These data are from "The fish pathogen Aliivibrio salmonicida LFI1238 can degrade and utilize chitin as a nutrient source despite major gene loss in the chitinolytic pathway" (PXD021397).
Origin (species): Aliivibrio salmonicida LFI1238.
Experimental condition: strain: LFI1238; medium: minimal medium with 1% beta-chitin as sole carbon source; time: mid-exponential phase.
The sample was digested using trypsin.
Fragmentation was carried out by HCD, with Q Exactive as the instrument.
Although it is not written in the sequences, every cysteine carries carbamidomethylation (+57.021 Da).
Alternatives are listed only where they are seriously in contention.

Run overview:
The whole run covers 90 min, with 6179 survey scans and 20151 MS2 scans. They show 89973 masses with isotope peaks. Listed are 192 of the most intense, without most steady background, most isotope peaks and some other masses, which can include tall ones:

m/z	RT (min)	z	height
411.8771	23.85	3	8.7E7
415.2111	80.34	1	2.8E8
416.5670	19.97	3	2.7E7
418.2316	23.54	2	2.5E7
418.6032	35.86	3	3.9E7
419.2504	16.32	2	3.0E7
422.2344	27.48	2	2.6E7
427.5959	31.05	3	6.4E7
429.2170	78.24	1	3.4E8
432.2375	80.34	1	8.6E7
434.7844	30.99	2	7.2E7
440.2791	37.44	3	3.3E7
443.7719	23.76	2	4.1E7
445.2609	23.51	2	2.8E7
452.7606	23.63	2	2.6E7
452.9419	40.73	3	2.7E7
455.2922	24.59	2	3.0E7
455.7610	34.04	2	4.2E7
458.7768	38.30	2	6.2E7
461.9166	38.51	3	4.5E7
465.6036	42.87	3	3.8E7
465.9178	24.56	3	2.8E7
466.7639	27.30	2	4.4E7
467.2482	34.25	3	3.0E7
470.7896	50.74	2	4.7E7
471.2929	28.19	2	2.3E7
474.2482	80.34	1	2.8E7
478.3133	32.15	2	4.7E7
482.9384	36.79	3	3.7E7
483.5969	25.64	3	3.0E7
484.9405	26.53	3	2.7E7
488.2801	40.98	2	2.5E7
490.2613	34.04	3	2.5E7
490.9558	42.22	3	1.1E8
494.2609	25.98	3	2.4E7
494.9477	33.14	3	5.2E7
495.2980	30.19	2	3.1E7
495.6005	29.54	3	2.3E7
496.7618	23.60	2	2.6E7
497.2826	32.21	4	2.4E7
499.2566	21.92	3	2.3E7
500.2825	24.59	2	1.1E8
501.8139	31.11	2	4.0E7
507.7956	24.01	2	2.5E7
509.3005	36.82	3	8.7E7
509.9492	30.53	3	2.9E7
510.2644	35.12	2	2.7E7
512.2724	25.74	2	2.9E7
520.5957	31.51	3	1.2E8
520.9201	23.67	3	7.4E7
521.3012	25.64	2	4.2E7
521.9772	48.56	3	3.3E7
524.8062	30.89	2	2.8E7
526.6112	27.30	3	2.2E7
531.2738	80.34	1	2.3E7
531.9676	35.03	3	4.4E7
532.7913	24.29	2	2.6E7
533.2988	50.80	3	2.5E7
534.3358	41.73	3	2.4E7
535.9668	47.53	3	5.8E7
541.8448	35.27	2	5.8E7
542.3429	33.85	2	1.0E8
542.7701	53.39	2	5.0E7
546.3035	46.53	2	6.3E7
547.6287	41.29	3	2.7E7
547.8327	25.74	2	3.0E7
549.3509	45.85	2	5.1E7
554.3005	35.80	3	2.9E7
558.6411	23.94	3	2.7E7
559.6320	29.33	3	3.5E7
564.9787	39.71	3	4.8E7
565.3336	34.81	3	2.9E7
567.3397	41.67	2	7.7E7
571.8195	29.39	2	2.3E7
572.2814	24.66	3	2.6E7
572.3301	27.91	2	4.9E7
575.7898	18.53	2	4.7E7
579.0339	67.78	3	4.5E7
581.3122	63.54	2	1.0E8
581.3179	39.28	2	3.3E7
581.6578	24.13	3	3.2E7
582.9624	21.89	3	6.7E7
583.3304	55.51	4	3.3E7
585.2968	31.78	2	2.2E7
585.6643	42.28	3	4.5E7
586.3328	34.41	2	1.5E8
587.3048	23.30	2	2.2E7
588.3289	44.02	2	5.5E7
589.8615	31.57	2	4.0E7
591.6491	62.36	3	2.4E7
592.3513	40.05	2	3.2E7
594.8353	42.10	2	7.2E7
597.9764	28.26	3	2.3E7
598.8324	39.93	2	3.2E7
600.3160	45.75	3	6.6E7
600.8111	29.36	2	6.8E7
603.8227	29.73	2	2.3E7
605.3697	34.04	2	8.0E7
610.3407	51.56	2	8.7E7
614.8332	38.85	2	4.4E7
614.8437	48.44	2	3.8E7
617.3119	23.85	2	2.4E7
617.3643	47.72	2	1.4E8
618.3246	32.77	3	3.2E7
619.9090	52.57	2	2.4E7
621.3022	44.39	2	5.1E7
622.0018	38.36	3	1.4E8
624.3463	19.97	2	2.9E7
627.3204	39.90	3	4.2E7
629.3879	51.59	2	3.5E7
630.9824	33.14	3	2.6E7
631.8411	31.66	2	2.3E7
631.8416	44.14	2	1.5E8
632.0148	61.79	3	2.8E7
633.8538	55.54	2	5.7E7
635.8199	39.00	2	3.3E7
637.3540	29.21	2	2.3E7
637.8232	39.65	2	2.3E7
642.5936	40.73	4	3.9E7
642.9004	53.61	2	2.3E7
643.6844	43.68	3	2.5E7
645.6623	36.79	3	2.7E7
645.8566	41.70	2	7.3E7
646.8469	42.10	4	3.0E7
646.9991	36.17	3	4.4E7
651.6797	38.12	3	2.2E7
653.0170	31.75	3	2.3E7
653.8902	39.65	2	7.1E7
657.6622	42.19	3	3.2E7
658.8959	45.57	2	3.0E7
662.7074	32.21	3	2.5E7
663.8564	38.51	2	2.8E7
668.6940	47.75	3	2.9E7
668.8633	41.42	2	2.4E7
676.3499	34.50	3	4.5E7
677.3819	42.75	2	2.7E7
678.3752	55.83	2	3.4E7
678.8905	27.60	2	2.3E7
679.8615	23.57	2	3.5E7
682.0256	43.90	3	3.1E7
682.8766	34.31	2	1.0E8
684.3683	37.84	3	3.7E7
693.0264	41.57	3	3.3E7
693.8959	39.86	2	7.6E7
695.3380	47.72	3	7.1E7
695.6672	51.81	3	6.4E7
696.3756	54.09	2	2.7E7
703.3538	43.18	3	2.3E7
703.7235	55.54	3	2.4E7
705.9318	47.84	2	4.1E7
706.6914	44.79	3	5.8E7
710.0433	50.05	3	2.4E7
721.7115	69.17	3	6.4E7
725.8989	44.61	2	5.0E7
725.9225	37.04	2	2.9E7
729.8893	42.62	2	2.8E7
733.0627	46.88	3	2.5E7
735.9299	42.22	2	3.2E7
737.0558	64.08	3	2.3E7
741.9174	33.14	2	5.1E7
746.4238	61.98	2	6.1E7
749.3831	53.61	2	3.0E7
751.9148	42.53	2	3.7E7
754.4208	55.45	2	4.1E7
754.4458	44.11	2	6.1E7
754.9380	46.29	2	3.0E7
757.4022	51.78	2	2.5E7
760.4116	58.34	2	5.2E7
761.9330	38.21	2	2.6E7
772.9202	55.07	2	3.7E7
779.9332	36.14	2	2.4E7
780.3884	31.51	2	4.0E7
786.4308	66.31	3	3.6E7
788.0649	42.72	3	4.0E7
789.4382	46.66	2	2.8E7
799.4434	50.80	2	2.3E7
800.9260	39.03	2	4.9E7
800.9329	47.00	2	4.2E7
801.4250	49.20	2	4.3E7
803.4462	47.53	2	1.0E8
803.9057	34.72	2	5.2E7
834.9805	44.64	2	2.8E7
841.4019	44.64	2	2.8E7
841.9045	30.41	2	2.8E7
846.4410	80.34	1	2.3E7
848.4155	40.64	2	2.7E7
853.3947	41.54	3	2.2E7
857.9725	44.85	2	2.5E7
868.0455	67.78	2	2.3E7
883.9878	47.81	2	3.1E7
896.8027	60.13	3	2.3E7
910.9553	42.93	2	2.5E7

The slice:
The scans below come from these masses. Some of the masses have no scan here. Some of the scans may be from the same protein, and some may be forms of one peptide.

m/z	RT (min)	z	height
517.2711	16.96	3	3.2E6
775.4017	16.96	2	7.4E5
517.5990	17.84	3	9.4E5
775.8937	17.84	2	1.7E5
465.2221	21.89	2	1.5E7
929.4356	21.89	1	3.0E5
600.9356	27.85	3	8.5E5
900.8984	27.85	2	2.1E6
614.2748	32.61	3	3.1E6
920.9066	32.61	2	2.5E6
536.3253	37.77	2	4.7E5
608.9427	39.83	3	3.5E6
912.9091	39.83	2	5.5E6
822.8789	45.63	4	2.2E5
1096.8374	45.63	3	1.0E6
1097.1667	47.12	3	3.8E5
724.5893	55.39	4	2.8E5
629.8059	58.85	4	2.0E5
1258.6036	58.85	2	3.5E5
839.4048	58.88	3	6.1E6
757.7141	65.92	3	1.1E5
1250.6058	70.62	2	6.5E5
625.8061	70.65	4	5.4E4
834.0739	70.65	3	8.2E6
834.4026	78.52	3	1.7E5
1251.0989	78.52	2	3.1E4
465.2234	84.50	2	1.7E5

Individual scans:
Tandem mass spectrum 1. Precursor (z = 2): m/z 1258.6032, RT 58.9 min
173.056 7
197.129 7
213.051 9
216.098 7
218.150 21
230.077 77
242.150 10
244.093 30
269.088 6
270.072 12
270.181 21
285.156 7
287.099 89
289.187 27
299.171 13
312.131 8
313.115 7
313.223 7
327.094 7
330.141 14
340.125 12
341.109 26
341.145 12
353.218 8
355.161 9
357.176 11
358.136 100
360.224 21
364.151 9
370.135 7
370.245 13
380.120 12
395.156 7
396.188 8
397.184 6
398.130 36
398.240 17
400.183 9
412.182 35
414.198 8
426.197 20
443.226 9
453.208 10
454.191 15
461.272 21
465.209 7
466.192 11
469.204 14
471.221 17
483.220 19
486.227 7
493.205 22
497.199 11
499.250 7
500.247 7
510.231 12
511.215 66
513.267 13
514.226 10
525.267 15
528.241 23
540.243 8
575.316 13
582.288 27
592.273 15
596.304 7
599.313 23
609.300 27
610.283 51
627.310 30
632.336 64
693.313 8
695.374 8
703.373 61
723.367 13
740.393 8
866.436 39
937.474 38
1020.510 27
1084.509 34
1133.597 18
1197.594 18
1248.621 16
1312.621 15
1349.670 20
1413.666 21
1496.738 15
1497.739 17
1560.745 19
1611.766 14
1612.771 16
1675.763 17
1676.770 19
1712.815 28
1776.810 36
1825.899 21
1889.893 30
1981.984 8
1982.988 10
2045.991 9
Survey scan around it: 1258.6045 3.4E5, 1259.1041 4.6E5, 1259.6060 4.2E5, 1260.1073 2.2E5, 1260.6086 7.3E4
Labelled peaks: {"218.150": "y2 +AK", "289.187": "y3 +A", "360.224": "y4 +A", "461.272": "y5 +T", "575.316": "y6 +N", "632.336": "y7 +G", "703.373": "y8 +A", "866.436": "y9 +Y", "937.474": "y10 +A", "1084.509": "y11 +M[Oxidation]", "1197.594": "y12 +I", "1312.621": "y13 +D", "1413.666": "y14 +T", "1560.745": "y15 +F", "1675.763": "y16 +D", "1776.810": "y17 +T", "1889.893": "y18 +I", "2045.991": "y20 +GV", "230.077": "b2 +ND", "287.099": "b3 +G", "358.136": "b4 +A", "471.221": "b5 +L", "528.241": "b6 +G", "627.310": "b7 +V", "740.393": "b8 +I", "1020.510": "y11-CH4SO", "1133.597": "y12-CH4SO", "1248.621": "y13-CH4SO", "1349.670": "y14-CH4SO", "1496.738": "y15-CH4SO", "1611.766": "y16-CH4SO", "1712.815": "y17-CH4SO", "1825.899": "y18-CH4SO", "1981.984": "y20-CH4SO", "213.051": "b2-NH3", "269.088": "b3-H2O", "270.072": "b3-NH3", "340.125": "b4-H2O", "341.109": "b4-NH3", "453.208": "b5-H2O", "454.191": "b5-NH3", "510.231": "b6-H2O", "511.215": "b6-NH3", "609.300": "b7-H2O", "610.283": "b7-NH3", "723.367": "b8-NH3", "330.141": "a4", "443.226": "a5", "500.247": "a6", "599.313": "a7", "173.056": "internal DG", "216.098": "internal NT", "242.150": "internal GAL", "244.093": "internal DGA", "270.181": "internal LGV", "299.171": "internal GALG", "357.176": "internal DGAL", "364.151": "internal TDF", "1497.739": "y15-CH4SO iso1", "1612.771": "y16-CH4SO iso1", "1676.770": "y16 iso1", "1982.988": "y20-CH4SO iso1"}
Peptide: NDGALGVITDFTDIM[Oxidation]AYAGNTAAAK
Assignment confidence: 99%
Competing matches: none found
Protein: Major outer membrane protein OmpU (ompU, B6END2)

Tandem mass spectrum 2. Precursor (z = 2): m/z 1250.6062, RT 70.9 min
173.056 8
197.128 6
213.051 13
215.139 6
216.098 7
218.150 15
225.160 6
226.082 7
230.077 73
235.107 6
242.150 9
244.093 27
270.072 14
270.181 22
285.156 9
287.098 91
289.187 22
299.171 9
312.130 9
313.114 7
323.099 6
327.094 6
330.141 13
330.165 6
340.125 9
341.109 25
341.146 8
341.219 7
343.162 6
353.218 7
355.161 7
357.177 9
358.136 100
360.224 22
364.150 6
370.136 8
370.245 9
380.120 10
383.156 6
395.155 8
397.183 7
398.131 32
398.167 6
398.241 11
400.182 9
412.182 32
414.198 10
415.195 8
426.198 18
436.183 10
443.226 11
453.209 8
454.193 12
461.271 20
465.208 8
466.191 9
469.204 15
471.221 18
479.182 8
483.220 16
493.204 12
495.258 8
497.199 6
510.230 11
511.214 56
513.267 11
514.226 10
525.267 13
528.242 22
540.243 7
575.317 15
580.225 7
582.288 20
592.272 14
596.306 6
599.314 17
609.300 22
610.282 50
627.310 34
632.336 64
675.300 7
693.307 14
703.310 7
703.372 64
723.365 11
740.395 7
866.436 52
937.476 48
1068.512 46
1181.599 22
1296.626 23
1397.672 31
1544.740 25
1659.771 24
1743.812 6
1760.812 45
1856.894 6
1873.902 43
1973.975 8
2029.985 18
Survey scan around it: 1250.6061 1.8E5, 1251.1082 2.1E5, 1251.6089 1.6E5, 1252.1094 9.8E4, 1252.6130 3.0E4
Against scan 1, the neutral mass is about 15.99 Da lighter. Recurring here: scan 1's y3, y4, y5, y6, y7, y8, y9 and y10. Moved by the same mass: that scan's y11 to 1068.512, y12 to 1181.599, y13 to 1296.626, y14 to 1397.672, y15 to 1544.740.
Labelled peaks: {"218.150": "y2 +AK", "289.187": "y3 +A", "360.224": "y4 +A", "461.271": "y5 +T", "575.317": "y6 +N", "632.336": "y7 +G", "703.372": "y8 +A", "866.436": "y9 +Y", "937.476": "y10 +A", "1068.512": "y11 +M", "1181.599": "y12 +I", "1296.626": "y13 +D", "1397.672": "y14 +T", "1544.740": "y15 +F", "1659.771": "y16 +D", "1760.812": "y17 +T", "1873.902": "y18 +I", "2029.985": "y20 +GV", "230.077": "b2 +ND", "287.098": "b3 +G", "358.136": "b4 +A", "471.221": "b5 +L", "528.242": "b6 +G", "627.310": "b7 +V", "740.395": "b8 +I", "213.051": "b2-NH3", "270.072": "b3-NH3", "340.125": "b4-H2O", "341.109": "b4-NH3", "453.209": "b5-H2O", "454.193": "b5-NH3", "510.230": "b6-H2O", "511.214": "b6-NH3", "609.300": "b7-H2O", "610.282": "b7-NH3", "723.365": "b8-NH3", "330.141": "a4", "443.226": "a5", "599.314": "a7", "173.056": "internal DG", "197.128": "internal IT-H2O", "215.139": "internal IT", "216.098": "internal NT", "235.107": "internal AY", "242.150": "internal GAL", "244.093": "internal DGA", "270.181": "internal LGV", "299.171": "internal GALG", "330.165": "internal ITD", "341.219": "internal ALGV", "357.177": "internal DGAL", "364.150": "internal TDF"}
Peptide: NDGALGVITDFTDIMAYAGNTAAAK
Assignment confidence: 99%
Competing matches: none found
Protein: Major outer membrane protein OmpU (ompU, B6END2)

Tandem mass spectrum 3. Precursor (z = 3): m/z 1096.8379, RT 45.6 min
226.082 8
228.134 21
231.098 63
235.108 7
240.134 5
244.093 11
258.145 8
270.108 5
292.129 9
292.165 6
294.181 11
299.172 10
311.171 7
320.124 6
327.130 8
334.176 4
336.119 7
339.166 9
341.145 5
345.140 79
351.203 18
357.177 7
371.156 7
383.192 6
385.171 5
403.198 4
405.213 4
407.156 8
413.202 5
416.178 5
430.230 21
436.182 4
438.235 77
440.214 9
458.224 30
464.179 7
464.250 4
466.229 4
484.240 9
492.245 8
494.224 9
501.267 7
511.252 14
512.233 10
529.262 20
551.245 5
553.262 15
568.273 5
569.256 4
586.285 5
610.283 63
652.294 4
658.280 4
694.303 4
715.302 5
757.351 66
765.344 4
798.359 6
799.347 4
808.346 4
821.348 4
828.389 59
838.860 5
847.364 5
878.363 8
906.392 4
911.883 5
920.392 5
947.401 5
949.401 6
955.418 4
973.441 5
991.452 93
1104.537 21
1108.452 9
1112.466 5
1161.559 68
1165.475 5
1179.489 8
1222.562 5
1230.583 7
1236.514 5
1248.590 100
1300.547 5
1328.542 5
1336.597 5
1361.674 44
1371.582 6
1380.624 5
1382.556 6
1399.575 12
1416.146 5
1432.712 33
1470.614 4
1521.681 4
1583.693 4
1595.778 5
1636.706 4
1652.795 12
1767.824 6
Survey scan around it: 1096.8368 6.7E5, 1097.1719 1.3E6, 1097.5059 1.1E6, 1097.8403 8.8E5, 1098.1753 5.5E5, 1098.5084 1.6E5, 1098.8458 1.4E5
Labelled peaks: {"294.181": "y2 +FK", "351.203": "y3 +G", "438.235": "y4 +S", "553.262": "y5 +D", "610.283": "y6 +G", "757.351": "y7 +F", "828.389": "y8 +A", "991.452": "y9 +Y", "1104.537": "y10 +I", "1161.559": "y11 +G", "1248.590": "y12 +S", "1361.674": "y13 +L", "1432.712": "y14 +A", "1595.778": "y15 +Y", "1652.795": "y16 +G", "1767.824": "y17 +D", "1380.624": "y26++", "1416.146": "y27++ +A", "231.098": "b2 +TE", "345.140": "b3 +N", "458.224": "b4 +L", "529.262": "b5 +A", "586.285": "b6 +G", "1222.562": "b11", "1336.597": "b12 +N", "1521.681": "b14 +GQ", "1636.706": "b15 +D", "847.364": "b16++ +G", "334.176": "y3-NH3", "973.441": "y9-H2O", "1230.583": "y12-H2O", "327.130": "b3-H2O", "440.214": "b4-H2O", "511.252": "b5-H2O", "512.233": "b5-NH3", "568.273": "b6-H2O", "569.256": "b6-NH3", "798.359": "b8-H2O", "799.347": "b8-NH3", "838.860": "b16-NH3++", "920.392": "b17-NH3++", "955.418": "b18-H2O++", "430.230": "a4", "501.267": "a5", "226.082": "internal EN-H2O", "228.134": "internal NL", "235.108": "internal YA", "240.134": "internal LSG-H2O", "244.093": "internal EN", "258.145": "internal LSG", "292.129": "internal GYA", "292.165": "internal YK", "299.172": "internal NLA", "320.124": "internal FGD", "336.119": "internal DGY", "339.166": "internal ENL-H2O", "357.177": "internal ENL", "405.213": "internal GYAL", "407.156": "internal DGYA", "464.179": "internal QDGY"}
Peptide: TENLAGTEYKDNGQDGYALSGIYAFGDSGFK
Assignment confidence: 99%
Competing matches: none found
Protein: Major outer membrane protein OmpU (ompU, B6END2)

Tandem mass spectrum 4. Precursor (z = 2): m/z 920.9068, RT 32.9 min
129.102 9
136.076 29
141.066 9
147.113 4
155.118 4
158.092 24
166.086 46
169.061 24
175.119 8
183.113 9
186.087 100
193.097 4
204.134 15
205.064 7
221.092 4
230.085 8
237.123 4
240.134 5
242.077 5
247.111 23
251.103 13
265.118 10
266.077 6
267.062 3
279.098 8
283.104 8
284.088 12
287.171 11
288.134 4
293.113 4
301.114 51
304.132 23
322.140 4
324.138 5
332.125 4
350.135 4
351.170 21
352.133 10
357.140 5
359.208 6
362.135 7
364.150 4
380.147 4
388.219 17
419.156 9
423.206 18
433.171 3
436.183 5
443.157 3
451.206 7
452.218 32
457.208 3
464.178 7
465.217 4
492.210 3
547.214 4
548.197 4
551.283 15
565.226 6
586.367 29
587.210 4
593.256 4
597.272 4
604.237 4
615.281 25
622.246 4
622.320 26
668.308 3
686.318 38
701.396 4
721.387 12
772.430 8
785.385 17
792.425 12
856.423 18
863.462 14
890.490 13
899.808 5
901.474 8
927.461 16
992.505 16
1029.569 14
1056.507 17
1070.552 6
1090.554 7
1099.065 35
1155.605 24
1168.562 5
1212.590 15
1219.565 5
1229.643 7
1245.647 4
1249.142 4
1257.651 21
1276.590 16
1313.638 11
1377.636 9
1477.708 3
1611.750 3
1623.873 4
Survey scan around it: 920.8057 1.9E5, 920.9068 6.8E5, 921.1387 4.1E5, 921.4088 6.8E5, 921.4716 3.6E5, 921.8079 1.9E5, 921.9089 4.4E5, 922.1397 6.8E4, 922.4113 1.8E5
Labelled peaks: {"147.113": "y1 +K", "204.134": "y2 +G", "351.170": "y3 +M[Oxidation]", "452.218": "y4 +T", "615.281": "y5 +Y", "686.318": "y6 +A", "785.385": "y7 +V", "856.423": "y8 +A", "927.461": "y9 +A", "1056.507": "y10 +E", "1219.565": "y11 +Y", "1276.590": "y12 +G", "1377.636": "y13 +T", "186.087": "b2 +NA", "301.114": "b3 +D", "464.178": "b4 +Y", "565.226": "b5 +T", "622.246": "b6 +G", "129.102": "y1-H2O", "287.171": "y3-CH4SO", "388.219": "y4-CH4SO", "551.283": "y5-CH4SO", "597.272": "y5-H2O", "622.320": "y6-CH4SO", "668.308": "y6-H2O", "721.387": "y7-CH4SO", "792.425": "y8-CH4SO", "863.462": "y9-CH4SO", "992.505": "y10-CH4SO", "1212.590": "y12-CH4SO", "1313.638": "y13-CH4SO", "169.061": "b2-NH3", "283.104": "b3-H2O", "284.088": "b3-NH3", "547.214": "b5-H2O", "548.197": "b5-NH3", "604.237": "b6-H2O", "158.092": "a2", "436.183": "a4", "193.097": "internal GY-CO", "205.064": "internal M[Oxidation]G", "221.092": "internal GY", "237.123": "internal YT-CO", "251.103": "internal DY-CO", "265.118": "internal YT", "279.098": "internal DY", "293.113": "internal YE", "304.132": "internal YTG-H2O", "322.140": "internal YTG", "350.135": "internal ADY", "362.135": "internal DYT-H2O", "364.150": "internal YEA", "380.147": "internal DYT", "136.076": "immonium Y"}
Peptide: NADYTGYEAAVAYTM[Oxidation]GK
Assignment confidence: 99%
Competing matches: none found
Protein: Major outer membrane protein OmpU (ompU, B6END2)

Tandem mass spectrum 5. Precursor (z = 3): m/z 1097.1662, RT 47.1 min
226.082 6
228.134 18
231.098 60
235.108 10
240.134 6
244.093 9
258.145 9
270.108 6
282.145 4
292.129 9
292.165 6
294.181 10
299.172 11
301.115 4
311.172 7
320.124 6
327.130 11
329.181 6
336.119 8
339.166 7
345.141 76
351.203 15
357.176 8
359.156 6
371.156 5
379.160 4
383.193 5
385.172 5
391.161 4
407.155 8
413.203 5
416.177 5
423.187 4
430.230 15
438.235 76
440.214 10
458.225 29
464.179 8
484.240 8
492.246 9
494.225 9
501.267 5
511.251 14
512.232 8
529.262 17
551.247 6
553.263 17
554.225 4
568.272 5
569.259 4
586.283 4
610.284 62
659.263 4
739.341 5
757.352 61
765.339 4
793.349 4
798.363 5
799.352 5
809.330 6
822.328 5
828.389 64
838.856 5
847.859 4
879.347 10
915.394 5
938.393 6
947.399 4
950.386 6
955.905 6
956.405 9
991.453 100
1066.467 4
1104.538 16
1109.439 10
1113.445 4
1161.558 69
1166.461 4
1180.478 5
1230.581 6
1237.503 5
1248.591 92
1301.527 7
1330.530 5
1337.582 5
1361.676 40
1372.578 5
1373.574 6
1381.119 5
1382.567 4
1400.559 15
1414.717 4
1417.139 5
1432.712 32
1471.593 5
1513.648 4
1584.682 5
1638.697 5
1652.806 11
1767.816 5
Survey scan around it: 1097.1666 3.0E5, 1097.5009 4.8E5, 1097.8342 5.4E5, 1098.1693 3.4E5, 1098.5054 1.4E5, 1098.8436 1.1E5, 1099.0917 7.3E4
Compared with scan 3, this peptide measures about 0.98 Da heavier. The peaks in common include that scan's y9, y10, y11, y12, y13, y14, y16 and y17. Moved by the same mass, divided by the ion's charge: that scan's b12 to 1337.582, b16++ to 847.859, y26++ to 1381.119.
Labelled peaks: {"294.181": "y2 +FK", "351.203": "y3 +G", "438.235": "y4 +S", "553.263": "y5 +D", "610.284": "y6 +G", "757.352": "y7 +F", "828.389": "y8 +A", "991.453": "y9 +Y", "1104.538": "y10 +I", "1161.558": "y11 +G", "1248.591": "y12 +S", "1361.676": "y13 +L", "1432.712": "y14 +A", "1652.806": "y16 +GY", "1767.816": "y17 +D", "1381.119": "y26++", "231.098": "b2 +TE", "345.141": "b3 +N", "458.225": "b4 +L", "529.262": "b5 +A", "586.283": "b6 +G", "1337.582": "b12", "847.859": "b16++", "739.341": "y7-H2O", "1230.581": "y12-H2O", "327.130": "b3-H2O", "440.214": "b4-H2O", "511.251": "b5-H2O", "512.232": "b5-NH3", "568.272": "b6-H2O", "569.259": "b6-NH3", "798.363": "b8-H2O", "799.352": "b8-NH3", "838.856": "b16-H2O++", "955.905": "b18-H2O++", "956.405": "b18-NH3++", "430.230": "a4", "501.267": "a5", "226.082": "internal EN-H2O", "228.134": "internal NL", "235.108": "internal YA", "240.134": "internal LSG-H2O", "244.093": "internal EN", "258.145": "internal LSG", "292.129": "internal GYA", "292.165": "internal YK", "299.172": "internal NLA", "301.115": "internal N[Deamidated]GQ", "320.124": "internal FGD", "329.181": "internal ALSG", "336.119": "internal DGY", "339.166": "internal ENL-H2O", "357.176": "internal ENL", "359.156": "internal KDN[Deamidated]", "391.161": "internal AFGD", "407.155": "internal DGYA", "416.177": "internal KDN[Deamidated]G", "464.179": "internal QDGY"}
Peptide: TENLAGTEYKDN[Deamidated]GQDGYALSGIYAFGDSGFK
Assignment confidence: 80%
Competing matches: none found
Protein: Major outer membrane protein OmpU (ompU, B6END2), if the peptide is right

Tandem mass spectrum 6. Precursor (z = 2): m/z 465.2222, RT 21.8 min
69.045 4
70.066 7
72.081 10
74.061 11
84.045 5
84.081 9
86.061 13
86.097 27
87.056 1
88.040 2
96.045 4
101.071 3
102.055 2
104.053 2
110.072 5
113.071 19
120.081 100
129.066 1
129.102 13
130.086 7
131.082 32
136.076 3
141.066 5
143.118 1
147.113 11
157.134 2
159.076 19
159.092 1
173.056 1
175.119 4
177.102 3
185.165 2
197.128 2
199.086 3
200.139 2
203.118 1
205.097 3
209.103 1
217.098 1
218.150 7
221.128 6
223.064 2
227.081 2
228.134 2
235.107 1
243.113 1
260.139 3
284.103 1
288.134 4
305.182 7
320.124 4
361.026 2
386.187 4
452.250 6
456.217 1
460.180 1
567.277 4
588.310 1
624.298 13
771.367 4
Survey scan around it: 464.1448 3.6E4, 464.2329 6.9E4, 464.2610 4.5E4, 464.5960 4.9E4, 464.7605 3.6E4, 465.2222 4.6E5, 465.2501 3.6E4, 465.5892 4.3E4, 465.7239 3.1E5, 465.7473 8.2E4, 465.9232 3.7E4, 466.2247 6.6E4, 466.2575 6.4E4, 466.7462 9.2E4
Labelled peaks: {"147.113": "y1 +K", "218.150": "y2 +A", "305.182": "y3 +S", "452.250": "y4 +F", "567.277": "y5 +D", "624.298": "y6 +G", "771.367": "y7 +F", "386.187": "y7++", "159.076": "b2 +GT", "129.102": "y1-H2O", "130.086": "y1-NH3", "200.139": "y2-H2O", "141.066": "b2-H2O", "288.134": "b3-H2O", "460.180": "b5-H2O", "131.082": "a2", "456.217": "precursor-H2O++", "173.056": "internal GD", "177.102": "internal FG-CO", "205.097": "internal FG", "217.098": "internal FS-H2O", "235.107": "internal FS", "320.124": "internal FGD", "74.061": "immonium T", "84.081": "immonium K-NH3", "88.040": "immonium D", "120.081": "immonium F"}
Peptide: GTFGDFSAK
Assignment confidence: 99%
Competing matches: none found
Protein: Major outer membrane protein OmpU (ompU, B6END2)

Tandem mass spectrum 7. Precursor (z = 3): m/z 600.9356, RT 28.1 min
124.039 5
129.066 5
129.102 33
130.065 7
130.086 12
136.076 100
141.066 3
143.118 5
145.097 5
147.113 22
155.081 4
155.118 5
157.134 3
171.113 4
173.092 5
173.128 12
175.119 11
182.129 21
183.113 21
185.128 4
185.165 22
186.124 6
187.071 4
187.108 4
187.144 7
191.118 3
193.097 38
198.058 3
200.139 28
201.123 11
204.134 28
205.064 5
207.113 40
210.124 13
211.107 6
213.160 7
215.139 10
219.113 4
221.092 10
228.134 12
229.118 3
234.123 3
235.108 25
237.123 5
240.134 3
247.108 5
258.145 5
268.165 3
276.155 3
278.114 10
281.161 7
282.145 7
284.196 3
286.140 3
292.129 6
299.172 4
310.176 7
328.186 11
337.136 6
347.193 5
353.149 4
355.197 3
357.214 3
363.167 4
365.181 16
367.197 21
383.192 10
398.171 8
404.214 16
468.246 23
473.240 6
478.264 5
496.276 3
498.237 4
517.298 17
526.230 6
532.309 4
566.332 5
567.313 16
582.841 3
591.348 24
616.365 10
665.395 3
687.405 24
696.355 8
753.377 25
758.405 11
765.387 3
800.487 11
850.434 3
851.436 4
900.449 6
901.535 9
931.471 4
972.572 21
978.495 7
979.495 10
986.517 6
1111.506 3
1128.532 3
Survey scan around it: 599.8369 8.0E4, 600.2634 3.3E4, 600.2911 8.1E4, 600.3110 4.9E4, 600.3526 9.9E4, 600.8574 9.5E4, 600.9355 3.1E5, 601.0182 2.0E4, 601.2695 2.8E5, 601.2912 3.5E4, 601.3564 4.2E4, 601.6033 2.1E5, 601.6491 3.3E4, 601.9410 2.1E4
Labelled peaks: {"147.113": "y1 +K", "204.134": "y2 +G", "367.197": "y3 +Y", "468.246": "y4 +T", "567.313": "y5 +V", "696.355": "y6 +E", "753.377": "y7 +G", "900.449": "y8 +F", "1128.532": "y11 +GGN", "235.108": "b2 +YA", "398.171": "b3 +Y", "526.230": "b5 +AG", "129.102": "y1-H2O", "130.086": "y1-NH3", "186.124": "y2-H2O", "187.108": "y2-NH3", "1111.506": "y11-NH3", "207.113": "a2", "498.237": "a5", "286.140": "internal GEV", "292.129": "internal YAG", "363.167": "internal AYAG", "136.076": "immonium Y"}
Peptide: YAYAGM[Oxidation]GGNFGEVTYGK
Assignment confidence: 99%
Competing matches: none found
Protein: Major outer membrane protein OmpU (ompU, B6END2)
Further peaks fit a co-eluting peptide: QVATLAVIGAEK, 2+, precursor 600.35. Ions: b2 228.134, y2 276.155, b3 299.172, y3 347.193, y4 404.214, y5 517.298, y6 616.365, y7 687.405, y8 800.487, y9 901.535, y10 972.572

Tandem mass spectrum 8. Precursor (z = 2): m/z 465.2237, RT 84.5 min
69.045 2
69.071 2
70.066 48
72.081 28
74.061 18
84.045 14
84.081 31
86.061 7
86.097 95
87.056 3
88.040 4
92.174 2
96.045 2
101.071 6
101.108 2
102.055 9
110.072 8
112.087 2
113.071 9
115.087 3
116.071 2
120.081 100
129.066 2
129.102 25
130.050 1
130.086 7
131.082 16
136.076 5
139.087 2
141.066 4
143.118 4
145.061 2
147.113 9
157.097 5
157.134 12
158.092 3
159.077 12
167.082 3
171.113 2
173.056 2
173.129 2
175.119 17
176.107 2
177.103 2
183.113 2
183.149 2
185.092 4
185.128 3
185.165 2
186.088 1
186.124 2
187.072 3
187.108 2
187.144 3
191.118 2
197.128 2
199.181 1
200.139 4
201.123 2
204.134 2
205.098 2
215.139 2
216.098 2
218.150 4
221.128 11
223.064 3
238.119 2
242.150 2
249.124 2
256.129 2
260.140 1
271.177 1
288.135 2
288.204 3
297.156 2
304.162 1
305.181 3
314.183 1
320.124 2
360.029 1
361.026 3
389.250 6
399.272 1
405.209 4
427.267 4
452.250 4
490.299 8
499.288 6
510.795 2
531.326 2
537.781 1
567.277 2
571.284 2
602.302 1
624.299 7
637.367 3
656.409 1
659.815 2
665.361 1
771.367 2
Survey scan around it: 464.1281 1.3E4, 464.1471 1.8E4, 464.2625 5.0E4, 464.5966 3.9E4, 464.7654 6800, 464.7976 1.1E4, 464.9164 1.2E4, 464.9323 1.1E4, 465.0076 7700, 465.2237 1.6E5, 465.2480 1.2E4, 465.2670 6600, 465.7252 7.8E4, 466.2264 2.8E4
Same precursor as scan 6, but 63 min later. Shared peaks include scan 6's b2, y1, y2, y3, y4, y5, y6 and y7.
Labelled peaks: {"147.113": "y1 +K", "218.150": "y2 +A", "305.181": "y3 +S", "452.250": "y4 +F", "567.277": "y5 +D", "624.299": "y6 +G", "771.367": "y7 +F", "159.077": "b2 +GT", "129.102": "y1-H2O", "130.086": "y1-NH3", "200.139": "y2-H2O", "201.123": "y2-NH3", "141.066": "b2-H2O", "288.135": "b3-H2O", "131.082": "a2", "320.124": "internal FGD", "74.061": "immonium T", "84.081": "immonium K-NH3", "88.040": "immonium D", "101.108": "immonium K", "120.081": "immonium F"}
Peptide: GTFGDFSAK
Assignment confidence: 99%
Competing matches: none found
Protein: Major outer membrane protein OmpU (ompU, B6END2)

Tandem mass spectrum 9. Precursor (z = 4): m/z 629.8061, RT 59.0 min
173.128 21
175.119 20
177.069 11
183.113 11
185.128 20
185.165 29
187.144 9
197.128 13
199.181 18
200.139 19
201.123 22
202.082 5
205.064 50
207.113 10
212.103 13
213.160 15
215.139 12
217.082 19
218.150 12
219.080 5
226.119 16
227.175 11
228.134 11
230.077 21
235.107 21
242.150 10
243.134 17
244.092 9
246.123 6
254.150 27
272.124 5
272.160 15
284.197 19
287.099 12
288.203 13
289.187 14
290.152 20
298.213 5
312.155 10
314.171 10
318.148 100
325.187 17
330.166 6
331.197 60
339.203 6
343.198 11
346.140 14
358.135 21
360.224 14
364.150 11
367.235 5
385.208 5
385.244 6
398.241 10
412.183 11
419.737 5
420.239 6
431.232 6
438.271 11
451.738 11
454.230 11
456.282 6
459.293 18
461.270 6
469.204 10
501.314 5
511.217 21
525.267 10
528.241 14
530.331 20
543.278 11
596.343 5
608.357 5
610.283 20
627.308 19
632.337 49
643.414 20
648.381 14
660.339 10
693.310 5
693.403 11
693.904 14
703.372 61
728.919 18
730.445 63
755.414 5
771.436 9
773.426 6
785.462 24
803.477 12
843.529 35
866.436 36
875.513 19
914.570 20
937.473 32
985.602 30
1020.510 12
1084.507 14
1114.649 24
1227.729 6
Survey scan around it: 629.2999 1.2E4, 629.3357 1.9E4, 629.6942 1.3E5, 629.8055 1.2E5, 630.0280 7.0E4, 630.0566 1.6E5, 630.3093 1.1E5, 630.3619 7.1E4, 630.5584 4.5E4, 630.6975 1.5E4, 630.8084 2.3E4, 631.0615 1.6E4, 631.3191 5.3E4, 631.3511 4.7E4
The same neutral mass as scan 1, at another charge and at about the same time. Recurring here: scan 1's y3, y4, y5, y7, y8, y9, y10 and y11.
Labelled peaks: {"218.150": "y2 +AK", "289.187": "y3 +A", "360.224": "y4 +A", "461.270": "y5 +T", "632.337": "y7 +GN", "703.372": "y8 +A", "866.436": "y9 +Y", "937.473": "y10 +A", "1084.507": "y11 +M[Oxidation]", "230.077": "b2 +ND", "287.099": "b3 +G", "358.135": "b4 +A", "528.241": "b6 +LG", "627.308": "b7 +V", "200.139": "y2-H2O", "201.123": "y2-NH3", "272.160": "y3-NH3", "343.198": "y4-NH3", "1020.510": "y11-CH4SO", "511.217": "b6-NH3", "610.283": "b7-NH3", "202.082": "a2", "242.150": "internal GAL", "244.092": "internal DGA", "312.155": "internal ITD-H2O", "330.166": "internal ITD", "346.140": "internal TDF-H2O", "364.150": "internal TDF"}
Peptide: NDGALGVITDFTDIM[Oxidation]AYAGNTAAAK
Assignment confidence: 99%
Competing matches: none found
Protein: Major outer membrane protein OmpU (ompU, B6END2)
Further peaks fit a co-eluting peptide: M[Oxidation]GLLASALEAAISLAKPSK, 3+, precursor 629.69. Ions: b2 205.064, b3 318.148, y3 331.197, b4 431.232, y4 459.293, y5 530.331, y6 643.414, b7 660.339, y7 730.445, b8 773.426, y8 843.529, y9 914.570, y10 985.602, y11 1114.649, y12 1227.729

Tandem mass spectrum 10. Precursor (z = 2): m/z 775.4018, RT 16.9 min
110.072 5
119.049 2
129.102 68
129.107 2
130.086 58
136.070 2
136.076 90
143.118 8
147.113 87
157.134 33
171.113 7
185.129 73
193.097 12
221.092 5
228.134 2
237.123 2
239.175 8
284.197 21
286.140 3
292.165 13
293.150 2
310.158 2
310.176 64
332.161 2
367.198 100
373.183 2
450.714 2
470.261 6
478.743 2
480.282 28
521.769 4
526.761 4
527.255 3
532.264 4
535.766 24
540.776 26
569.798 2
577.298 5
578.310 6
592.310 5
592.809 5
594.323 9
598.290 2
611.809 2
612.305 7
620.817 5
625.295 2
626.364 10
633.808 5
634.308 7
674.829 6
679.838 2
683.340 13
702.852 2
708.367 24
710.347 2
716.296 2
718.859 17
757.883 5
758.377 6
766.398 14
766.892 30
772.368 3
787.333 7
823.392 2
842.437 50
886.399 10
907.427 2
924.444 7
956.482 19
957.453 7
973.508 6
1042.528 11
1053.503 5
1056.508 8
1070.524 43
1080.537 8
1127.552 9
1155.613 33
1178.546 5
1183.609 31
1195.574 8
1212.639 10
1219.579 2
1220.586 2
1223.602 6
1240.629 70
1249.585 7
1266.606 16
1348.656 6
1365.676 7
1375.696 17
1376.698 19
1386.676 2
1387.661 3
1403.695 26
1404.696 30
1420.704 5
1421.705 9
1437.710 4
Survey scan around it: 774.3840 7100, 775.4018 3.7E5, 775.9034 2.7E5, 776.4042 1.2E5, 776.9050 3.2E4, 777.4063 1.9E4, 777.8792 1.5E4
Labelled peaks: {"147.113": "y1 +K", "310.176": "y2 +Y", "367.198": "y3 +G", "480.282": "y4 +L", "594.323": "y5 +N", "708.367": "y6 +N", "823.392": "y7 +D", "924.444": "y8 +T", "1080.537": "y9 +R", "540.776": "y9++", "1195.574": "y10 +D", "598.290": "y10++", "1266.606": "y11 +A", "633.808": "y11++", "1365.676": "y12 +V", "683.340": "y12++", "718.859": "y13++ +A", "185.129": "b2 +IA", "284.197": "b3 +V", "470.261": "b5 +AD", "626.364": "b6 +R", "842.437": "b8 +TD", "956.482": "b9 +N", "478.743": "b9++", "1070.524": "b10 +N", "535.766": "b10++", "1183.609": "b11 +L", "592.310": "b11++", "1240.629": "b12 +G", "620.817": "b12++", "1403.695": "b13 +Y", "129.102": "y1-H2O", "130.086": "y1-NH3", "292.165": "y2-H2O", "293.150": "y2-NH3", "577.298": "y5-NH3", "532.264": "y9-NH3++", "1178.546": "y10-NH3", "1249.585": "y11-NH3", "625.295": "y11-NH3++", "1348.656": "y12-NH3", "674.829": "y12-NH3++", "710.347": "y13-NH3++", "1053.503": "b10-NH3", "526.761": "b10-H2O++", "527.255": "b10-NH3++", "1223.602": "b12-NH3", "611.809": "b12-H2O++", "612.305": "b12-NH3++", "1386.676": "b13-NH3", "157.134": "a2", "1042.528": "a10", "1155.613": "a11", "1212.639": "a12", "1375.696": "a13", "766.398": "precursor-H2O++", "766.892": "precursor-NH3++", "143.118": "internal AV-CO", "171.113": "internal AV", "193.097": "internal GY-CO", "221.092": "internal GY", "228.134": "internal NL", "286.140": "internal VAD", "373.183": "internal DRT", "136.076": "immonium Y", "592.809": "b11++ iso1", "634.308": "y11++ iso1", "1376.698": "a13 iso1", "1404.696": "b13 iso1"}
Peptide: IAVADRTDNNLGYK
Assignment confidence: 99%
Competing matches: none found
Protein: Major outer membrane protein OmpU (ompU, B6END2)

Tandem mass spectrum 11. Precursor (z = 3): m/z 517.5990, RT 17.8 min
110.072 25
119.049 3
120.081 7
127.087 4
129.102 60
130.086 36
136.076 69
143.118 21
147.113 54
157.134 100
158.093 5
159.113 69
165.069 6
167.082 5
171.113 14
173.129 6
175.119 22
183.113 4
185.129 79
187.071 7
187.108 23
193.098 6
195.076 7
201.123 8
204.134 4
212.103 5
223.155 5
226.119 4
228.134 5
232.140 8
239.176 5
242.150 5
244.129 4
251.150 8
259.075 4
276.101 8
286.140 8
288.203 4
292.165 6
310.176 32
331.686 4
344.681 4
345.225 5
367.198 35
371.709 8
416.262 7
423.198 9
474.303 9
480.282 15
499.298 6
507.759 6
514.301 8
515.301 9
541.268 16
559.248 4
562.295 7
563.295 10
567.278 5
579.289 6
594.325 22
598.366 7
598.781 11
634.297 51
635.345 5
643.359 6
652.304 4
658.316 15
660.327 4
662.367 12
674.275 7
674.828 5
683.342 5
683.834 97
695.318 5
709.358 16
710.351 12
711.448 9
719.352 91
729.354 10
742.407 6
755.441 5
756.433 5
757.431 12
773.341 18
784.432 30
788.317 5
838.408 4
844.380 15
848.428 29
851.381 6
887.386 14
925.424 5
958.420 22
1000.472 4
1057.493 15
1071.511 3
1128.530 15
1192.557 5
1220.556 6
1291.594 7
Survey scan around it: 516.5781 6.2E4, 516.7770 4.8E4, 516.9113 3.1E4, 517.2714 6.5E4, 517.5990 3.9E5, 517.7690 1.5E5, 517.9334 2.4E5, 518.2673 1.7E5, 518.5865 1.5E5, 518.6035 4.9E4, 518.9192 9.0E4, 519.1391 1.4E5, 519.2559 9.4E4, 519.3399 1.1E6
Relative to scan 10, this peptide measures about 0.99 Da heavier. The peaks in common include that scan's b2, y1, y2, y3, y4 and y5. Shifted by that mass, divided by the ion's charge: scan 10's b10 to 1071.511, y6 to 709.358, y8 to 925.424, y9++ to 541.268, y10++ to 598.781.
Labelled peaks: {"147.113": "y1 +K", "310.176": "y2 +Y", "367.198": "y3 +G", "480.282": "y4 +L", "594.325": "y5 +N", "709.358": "y6 +N[Deamidated]", "925.424": "y8 +TD", "541.268": "y9++ +R", "598.781": "y10++ +D", "634.297": "y11++ +A", "683.834": "y12++ +V", "719.352": "y13++ +A", "185.129": "b2 +IA", "1071.511": "b10", "129.102": "y1-H2O", "130.086": "y1-NH3", "292.165": "y2-H2O", "674.828": "y12-H2O++", "710.351": "y13-H2O++", "157.134": "a2", "143.118": "internal AV-CO", "171.113": "internal AV", "187.071": "internal AD", "228.134": "internal NL", "242.150": "internal AVA", "286.140": "internal VAD", "136.076": "immonium Y"}
Peptide: IAVADRTDN[Deamidated]NLGYK
Assignment confidence: 95%
Competing matches: none found
Protein: Major outer membrane protein OmpU (ompU, B6END2)

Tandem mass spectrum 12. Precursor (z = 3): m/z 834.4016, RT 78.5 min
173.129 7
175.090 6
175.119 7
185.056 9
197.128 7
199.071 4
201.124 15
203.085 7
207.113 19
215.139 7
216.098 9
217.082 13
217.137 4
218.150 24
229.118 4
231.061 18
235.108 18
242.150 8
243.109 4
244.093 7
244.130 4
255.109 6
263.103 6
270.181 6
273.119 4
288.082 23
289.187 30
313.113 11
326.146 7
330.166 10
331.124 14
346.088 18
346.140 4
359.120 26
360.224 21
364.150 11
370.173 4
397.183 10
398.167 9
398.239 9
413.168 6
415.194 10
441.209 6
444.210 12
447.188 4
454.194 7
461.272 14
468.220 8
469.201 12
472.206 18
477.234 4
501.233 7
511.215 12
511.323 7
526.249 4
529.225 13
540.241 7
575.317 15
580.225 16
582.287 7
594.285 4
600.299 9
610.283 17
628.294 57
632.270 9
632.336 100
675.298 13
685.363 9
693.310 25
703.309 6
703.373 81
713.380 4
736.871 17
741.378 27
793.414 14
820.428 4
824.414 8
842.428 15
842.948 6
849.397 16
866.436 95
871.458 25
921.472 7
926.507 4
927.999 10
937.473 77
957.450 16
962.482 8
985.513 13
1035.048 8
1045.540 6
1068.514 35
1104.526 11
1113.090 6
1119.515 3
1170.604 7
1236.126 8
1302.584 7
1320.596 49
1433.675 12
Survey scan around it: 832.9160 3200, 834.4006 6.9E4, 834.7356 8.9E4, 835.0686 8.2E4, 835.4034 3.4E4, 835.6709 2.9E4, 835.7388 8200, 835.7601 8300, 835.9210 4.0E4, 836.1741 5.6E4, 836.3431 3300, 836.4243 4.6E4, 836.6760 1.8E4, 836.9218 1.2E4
Compared with scan 2, the neutral mass is about 0.99 Da heavier. Recurring here: scan 2's y4, y5, y6, y7, y8, y9, y10 and y11. Moved by the same mass: scan 2's b2 to 231.061, b3 to 288.082, b4 to 359.120, b5 to 472.206, b6 to 529.225.
Labelled peaks: {"218.150": "y2 +AK", "289.187": "y3 +A", "360.224": "y4 +A", "461.272": "y5 +T", "575.317": "y6 +N", "632.336": "y7 +G", "703.373": "y8 +A", "866.436": "y9 +Y", "937.473": "y10 +A", "1068.514": "y11 +M", "231.061": "b2 +N[Deamidated]D", "288.082": "b3 +G", "359.120": "b4 +A", "472.206": "b5 +L", "529.225": "b6 +G", "628.294": "b7 +V", "741.378": "b8 +I", "842.428": "b9 +T", "957.450": "b10 +D", "1104.526": "b11 +F", "1320.596": "b13 +TD", "1433.675": "b14 +I", "201.124": "y2-NH3", "685.363": "y8-H2O", "526.249": "y11-NH3++", "454.194": "b5-H2O", "511.215": "b6-H2O", "610.283": "b7-H2O", "824.414": "b9-H2O", "1302.584": "b13-H2O", "331.124": "a4", "444.210": "a5", "501.233": "a6", "600.299": "a7", "713.380": "a8", "175.090": "internal MA-CO", "197.128": "internal IT-H2O", "199.071": "internal TD-H2O", "203.085": "internal MA", "207.113": "internal AY-CO", "215.139": "internal IT", "216.098": "internal NT", "217.082": "internal TD", "229.118": "internal DI", "235.108": "internal AY", "242.150": "internal GAL", "243.109": "internal AGN", "244.093": "internal DGA", "244.130": "internal TAA", "255.109": "internal GNT-H2O", "263.103": "internal DF", "270.181": "internal LGV", "273.119": "internal GNT", "330.166": "internal ITD", "346.140": "internal TDF-H2O", "364.150": "internal TDF", "477.234": "internal ITDF"}
Peptide: N[Deamidated]DGALGVITDFTDIMAYAGNTAAAK
Assignment confidence: 99%
Competing matches: none found
Protein: Major outer membrane protein OmpU (ompU, B6END2)

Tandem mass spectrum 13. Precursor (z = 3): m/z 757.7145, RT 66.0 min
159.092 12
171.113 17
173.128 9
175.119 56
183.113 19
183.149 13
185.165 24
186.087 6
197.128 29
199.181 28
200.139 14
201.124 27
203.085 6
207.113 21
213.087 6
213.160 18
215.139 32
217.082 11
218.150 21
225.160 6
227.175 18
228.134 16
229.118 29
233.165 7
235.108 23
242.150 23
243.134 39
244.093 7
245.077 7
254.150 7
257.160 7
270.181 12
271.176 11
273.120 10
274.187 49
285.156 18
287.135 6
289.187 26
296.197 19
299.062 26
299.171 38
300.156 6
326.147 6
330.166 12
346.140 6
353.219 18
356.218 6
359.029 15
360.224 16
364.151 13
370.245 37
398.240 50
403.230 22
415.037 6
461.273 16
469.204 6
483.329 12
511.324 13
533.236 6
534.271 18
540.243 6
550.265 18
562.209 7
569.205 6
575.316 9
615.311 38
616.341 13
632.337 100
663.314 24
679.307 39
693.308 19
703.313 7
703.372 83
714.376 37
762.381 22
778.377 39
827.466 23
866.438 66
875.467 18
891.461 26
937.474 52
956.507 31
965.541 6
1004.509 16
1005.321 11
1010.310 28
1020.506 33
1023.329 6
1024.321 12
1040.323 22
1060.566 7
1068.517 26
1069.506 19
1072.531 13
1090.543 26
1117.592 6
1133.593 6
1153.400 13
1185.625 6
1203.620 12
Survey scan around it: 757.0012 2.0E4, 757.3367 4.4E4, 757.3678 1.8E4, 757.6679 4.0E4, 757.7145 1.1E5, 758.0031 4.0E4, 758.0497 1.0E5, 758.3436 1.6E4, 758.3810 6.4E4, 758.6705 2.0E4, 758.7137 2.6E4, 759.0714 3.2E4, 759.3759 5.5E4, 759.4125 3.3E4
Relative to scan 2, the neutral mass is about 229.08 Da lighter. Shared peaks include that scan's y4, y5, y6, y7, y8, y9, y10 and y11. Shifted by that mass: scan 2's b5 to 242.150 (b3 here), b6 to 299.171 (b4 here), b7 to 398.240 (b5 here), b8 to 511.324 (b6 here).
Labelled peaks: {"218.150": "y2 +AK", "289.187": "y3 +A", "360.224": "y4 +A", "461.273": "y5 +T", "575.316": "y6 +N", "632.337": "y7 +G", "703.372": "y8 +A", "866.438": "y9 +Y", "937.474": "y10 +A", "1068.517": "y11 +M", "242.150": "b3 +GAL", "299.171": "b4 +G", "398.240": "b5 +V", "511.324": "b6 +I", "1090.543": "b11", "1203.620": "b12 +I", "200.139": "y2-H2O", "201.124": "y2-NH3", "271.176": "y3-H2O", "615.311": "y7-NH3", "1072.531": "b11-H2O", "1185.625": "b12-H2O", "370.245": "a5", "483.329": "a6", "270.181": "internal LGV", "273.120": "internal GNT", "287.135": "internal NTA", "330.166": "internal ITD", "346.140": "internal TDF-H2O", "364.151": "internal TDF"}
Peptide: GALGVITDFTDIMAYAGNTAAAK
Assignment confidence: 99%
Competing matches: none found
Protein: Major outer membrane protein OmpU (ompU, B6END2)

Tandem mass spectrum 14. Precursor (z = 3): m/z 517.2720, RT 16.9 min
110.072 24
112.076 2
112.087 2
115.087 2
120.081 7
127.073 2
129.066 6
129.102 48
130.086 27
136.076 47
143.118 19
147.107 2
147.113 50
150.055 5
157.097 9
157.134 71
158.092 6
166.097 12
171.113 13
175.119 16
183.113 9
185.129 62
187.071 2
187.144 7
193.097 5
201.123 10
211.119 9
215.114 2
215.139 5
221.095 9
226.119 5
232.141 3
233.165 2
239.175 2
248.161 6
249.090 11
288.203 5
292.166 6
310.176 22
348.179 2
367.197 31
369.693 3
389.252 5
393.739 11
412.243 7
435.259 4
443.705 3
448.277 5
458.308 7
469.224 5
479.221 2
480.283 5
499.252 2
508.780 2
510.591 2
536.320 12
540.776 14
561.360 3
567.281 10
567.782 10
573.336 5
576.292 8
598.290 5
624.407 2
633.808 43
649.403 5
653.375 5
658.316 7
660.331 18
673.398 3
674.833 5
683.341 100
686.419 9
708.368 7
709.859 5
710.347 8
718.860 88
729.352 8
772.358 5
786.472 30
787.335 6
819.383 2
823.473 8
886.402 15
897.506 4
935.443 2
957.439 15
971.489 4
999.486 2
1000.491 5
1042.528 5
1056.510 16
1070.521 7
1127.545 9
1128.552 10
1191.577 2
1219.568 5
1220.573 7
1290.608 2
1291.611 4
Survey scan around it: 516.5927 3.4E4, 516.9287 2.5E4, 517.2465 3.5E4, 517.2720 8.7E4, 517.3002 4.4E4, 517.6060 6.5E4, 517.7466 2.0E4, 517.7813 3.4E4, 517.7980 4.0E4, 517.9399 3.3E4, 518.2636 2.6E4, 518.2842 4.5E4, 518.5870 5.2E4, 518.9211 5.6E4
Same neutral mass as scan 10, at another charge and at about the same time. The peaks in common include scan 10's y3, y4, y6, y9++, y10++, y11++, y12++ and y13++.
Labelled peaks: {"147.113": "y1 +K", "310.176": "y2 +Y", "367.197": "y3 +G", "480.283": "y4 +L", "708.368": "y6 +NN", "540.776": "y9++ +RTD", "598.290": "y10++ +D", "633.808": "y11++ +A", "683.341": "y12++ +V", "718.860": "y13++ +A", "185.129": "b2 +IA", "1070.521": "b10", "129.102": "y1-H2O", "130.086": "y1-NH3", "292.166": "y2-H2O", "674.833": "y12-NH3++", "709.859": "y13-H2O++", "710.347": "y13-NH3++", "157.134": "a2", "1042.528": "a10", "143.118": "internal AV-CO", "171.113": "internal AV", "187.071": "internal AD", "112.087": "immonium R-NH3", "136.076": "immonium Y"}
Peptide: IAVADRTDNNLGYK
Assignment confidence: 99%
Competing matches: none found
Protein: Major outer membrane protein OmpU (ompU, B6END2)

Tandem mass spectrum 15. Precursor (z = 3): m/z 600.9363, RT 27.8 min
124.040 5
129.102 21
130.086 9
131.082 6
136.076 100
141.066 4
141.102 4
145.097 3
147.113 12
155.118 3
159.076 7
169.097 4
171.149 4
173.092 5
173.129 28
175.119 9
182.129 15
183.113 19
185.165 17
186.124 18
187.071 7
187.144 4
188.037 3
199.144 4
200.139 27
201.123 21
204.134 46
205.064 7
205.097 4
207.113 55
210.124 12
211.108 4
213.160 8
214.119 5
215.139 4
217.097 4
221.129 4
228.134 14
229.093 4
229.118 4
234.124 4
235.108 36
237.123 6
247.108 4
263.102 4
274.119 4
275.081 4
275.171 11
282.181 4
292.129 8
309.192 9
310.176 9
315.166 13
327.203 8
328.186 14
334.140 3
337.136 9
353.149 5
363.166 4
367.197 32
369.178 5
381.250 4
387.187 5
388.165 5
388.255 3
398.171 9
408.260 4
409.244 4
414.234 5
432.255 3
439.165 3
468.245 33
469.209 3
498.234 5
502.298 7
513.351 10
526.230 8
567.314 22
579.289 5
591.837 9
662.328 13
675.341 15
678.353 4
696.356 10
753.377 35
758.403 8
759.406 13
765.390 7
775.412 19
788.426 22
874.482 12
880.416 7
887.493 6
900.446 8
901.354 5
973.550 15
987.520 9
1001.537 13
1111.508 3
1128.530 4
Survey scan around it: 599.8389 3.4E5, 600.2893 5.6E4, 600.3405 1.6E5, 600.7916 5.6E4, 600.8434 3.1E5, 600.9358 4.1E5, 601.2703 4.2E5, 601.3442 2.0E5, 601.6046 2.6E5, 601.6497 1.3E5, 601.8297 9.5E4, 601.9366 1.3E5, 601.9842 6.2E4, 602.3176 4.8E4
The same precursor as scan 7 and at about the same time. The peaks in common include scan 7's y2, y3, y4, y5, y6, y7, y8 and y11.
Labelled peaks: {"147.113": "y1 +K", "204.134": "y2 +G", "367.197": "y3 +Y", "468.245": "y4 +T", "567.314": "y5 +V", "696.356": "y6 +E", "753.377": "y7 +G", "900.446": "y8 +F", "1128.530": "y11 +GGN", "235.108": "b2 +YA", "398.171": "b3 +Y", "469.209": "b4 +A", "526.230": "b5 +G", "901.354": "b9", "129.102": "y1-H2O", "130.086": "y1-NH3", "186.124": "y2-H2O", "1111.508": "y11-NH3", "217.097": "b2-H2O", "207.113": "a2", "498.234": "a5", "229.093": "internal GGN", "292.129": "internal YAG", "334.140": "internal FGE", "363.166": "internal AYAG", "387.187": "internal GEVT", "439.165": "internal YAGM[Oxidation]", "136.076": "immonium Y"}
Peptide: YAYAGM[Oxidation]GGNFGEVTYGK
Assignment confidence: 99%
Competing matches: none found
Protein: Major outer membrane protein OmpU (ompU, B6END2)

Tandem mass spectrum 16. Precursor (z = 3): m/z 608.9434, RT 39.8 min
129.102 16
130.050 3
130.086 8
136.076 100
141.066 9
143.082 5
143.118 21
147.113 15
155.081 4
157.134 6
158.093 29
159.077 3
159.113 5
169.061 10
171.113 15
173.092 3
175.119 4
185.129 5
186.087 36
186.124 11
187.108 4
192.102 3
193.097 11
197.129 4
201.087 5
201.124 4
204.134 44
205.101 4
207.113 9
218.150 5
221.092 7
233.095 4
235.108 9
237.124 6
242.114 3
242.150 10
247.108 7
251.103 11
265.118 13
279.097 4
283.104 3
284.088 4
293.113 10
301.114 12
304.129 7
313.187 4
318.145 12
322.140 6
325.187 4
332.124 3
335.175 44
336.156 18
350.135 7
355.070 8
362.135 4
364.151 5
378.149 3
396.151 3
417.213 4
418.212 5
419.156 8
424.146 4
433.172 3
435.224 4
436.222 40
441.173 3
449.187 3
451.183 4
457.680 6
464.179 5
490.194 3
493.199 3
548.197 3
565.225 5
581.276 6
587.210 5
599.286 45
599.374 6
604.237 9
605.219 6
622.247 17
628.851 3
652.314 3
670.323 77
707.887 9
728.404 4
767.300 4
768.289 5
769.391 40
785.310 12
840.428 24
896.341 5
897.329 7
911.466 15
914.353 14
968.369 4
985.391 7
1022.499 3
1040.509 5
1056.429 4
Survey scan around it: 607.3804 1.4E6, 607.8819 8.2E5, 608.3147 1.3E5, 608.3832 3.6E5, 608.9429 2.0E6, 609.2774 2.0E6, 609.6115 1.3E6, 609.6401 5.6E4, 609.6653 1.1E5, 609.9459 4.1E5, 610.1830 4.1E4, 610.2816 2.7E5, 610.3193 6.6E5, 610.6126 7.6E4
Compared with scan 4, this peptide measures about 15.99 Da lighter. Shared peaks include scan 4's b2, b3, b4, b5, b6, y1 and y2. Shifted by that mass: scan 4's y3 to 335.175, y4 to 436.222, y5 to 599.286, y6 to 670.323, y7 to 769.391.
Labelled peaks: {"147.113": "y1 +K", "204.134": "y2 +G", "335.175": "y3 +M", "436.222": "y4 +T", "599.286": "y5 +Y", "670.323": "y6 +A", "769.391": "y7 +V", "840.428": "y8 +A", "911.466": "y9 +A", "1040.509": "y10 +E", "186.087": "b2 +NA", "301.114": "b3 +D", "464.179": "b4 +Y", "565.225": "b5 +T", "622.247": "b6 +G", "785.310": "b7 +Y", "914.353": "b8 +E", "985.391": "b9 +A", "1056.429": "b10 +A", "129.102": "y1-H2O", "130.086": "y1-NH3", "186.124": "y2-H2O", "187.108": "y2-NH3", "318.145": "y3-NH3", "418.212": "y4-H2O", "581.276": "y5-H2O", "652.314": "y6-H2O", "1022.499": "y10-H2O", "169.061": "b2-NH3", "283.104": "b3-H2O", "284.088": "b3-NH3", "548.197": "b5-NH3", "604.237": "b6-H2O", "605.219": "b6-NH3", "767.300": "b7-H2O", "768.289": "b7-NH3", "896.341": "b8-H2O", "897.329": "b8-NH3", "968.369": "b9-NH3", "158.093": "a2", "141.066": "internal TG-H2O", "143.082": "internal AA", "143.118": "internal AV-CO", "159.077": "internal TG", "171.113": "internal AV", "173.092": "internal EA-CO", "193.097": "internal GY-CO", "201.087": "internal EA", "205.101": "internal TM-CO", "207.113": "internal AY-CO", "221.092": "internal GY", "233.095": "internal TM", "235.108": "internal AY", "237.124": "internal YT-CO", "242.150": "internal AAV", "247.108": "internal YT-H2O", "251.103": "internal DY-CO", "265.118": "internal YT", "279.097": "internal DY", "293.113": "internal YE", "304.129": "internal YTG-H2O", "313.187": "internal AAVA", "322.140": "internal YTG", "336.156": "internal AYT", "350.135": "internal ADY", "364.151": "internal YEA", "435.224": "internal VAYT", "451.183": "internal ADYT", "136.076": "immonium Y"}
Peptide: NADYTGYEAAVAYTMGK
Assignment confidence: 99%
Competing matches: none found
Protein: Major outer membrane protein OmpU (ompU, B6END2)

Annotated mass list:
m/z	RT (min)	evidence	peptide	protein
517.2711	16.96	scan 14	IAVADRTDNNLGYK	ompU
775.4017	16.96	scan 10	IAVADRTDNNLGYK	ompU
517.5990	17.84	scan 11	IAVADRTDN[Deamidated]NLGYK	ompU
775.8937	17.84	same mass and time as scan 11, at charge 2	IAVADRTDN[Deamidated]NLGYK	ompU
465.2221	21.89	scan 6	GTFGDFSAK	ompU
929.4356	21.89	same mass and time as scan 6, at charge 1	GTFGDFSAK	ompU
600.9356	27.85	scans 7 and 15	YAYAGM[Oxidation]GGNFGEVTYGK	ompU
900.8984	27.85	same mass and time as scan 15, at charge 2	YAYAGM[Oxidation]GGNFGEVTYGK	ompU
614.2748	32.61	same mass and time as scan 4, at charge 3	NADYTGYEAAVAYTM[Oxidation]GK	ompU
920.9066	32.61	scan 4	NADYTGYEAAVAYTM[Oxidation]GK	ompU
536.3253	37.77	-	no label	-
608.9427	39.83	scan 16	NADYTGYEAAVAYTMGK	ompU
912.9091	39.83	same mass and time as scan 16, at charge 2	NADYTGYEAAVAYTMGK	ompU
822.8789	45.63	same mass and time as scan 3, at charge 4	TENLAGTEYKDNGQDGYALSGIYAFGDSGFK	ompU
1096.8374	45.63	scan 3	TENLAGTEYKDNGQDGYALSGIYAFGDSGFK	ompU
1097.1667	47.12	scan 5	TENLAGTEYKDN[Deamidated]GQDGYALSGIYAFGDSGFK (uncertain)	ompU, if the peptide is right
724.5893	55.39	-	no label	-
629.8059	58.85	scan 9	NDGALGVITDFTDIM[Oxidation]AYAGNTAAAK	ompU
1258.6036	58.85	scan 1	NDGALGVITDFTDIM[Oxidation]AYAGNTAAAK	ompU
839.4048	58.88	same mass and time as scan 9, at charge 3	NDGALGVITDFTDIM[Oxidation]AYAGNTAAAK	ompU
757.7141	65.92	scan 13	GALGVITDFTDIMAYAGNTAAAK	ompU
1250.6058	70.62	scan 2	NDGALGVITDFTDIMAYAGNTAAAK	ompU
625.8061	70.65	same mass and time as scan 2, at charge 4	NDGALGVITDFTDIMAYAGNTAAAK	ompU
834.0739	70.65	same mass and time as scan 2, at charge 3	NDGALGVITDFTDIMAYAGNTAAAK	ompU
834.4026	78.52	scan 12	N[Deamidated]DGALGVITDFTDIMAYAGNTAAAK	ompU
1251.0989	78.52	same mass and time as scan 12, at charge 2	N[Deamidated]DGALGVITDFTDIMAYAGNTAAAK	ompU
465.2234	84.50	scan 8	GTFGDFSAK	ompU

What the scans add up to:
- Scans 1, 2, 3, 4, 6, 7, 8, 9, 10, 11, 12, 13, 14, 15 and 16: 7 peptides of Major outer membrane protein OmpU (ompU, B6END2). These scans cover residues 97-161, 170-200 and 240-256 of its 333 residues. Scan 5 may belong here too.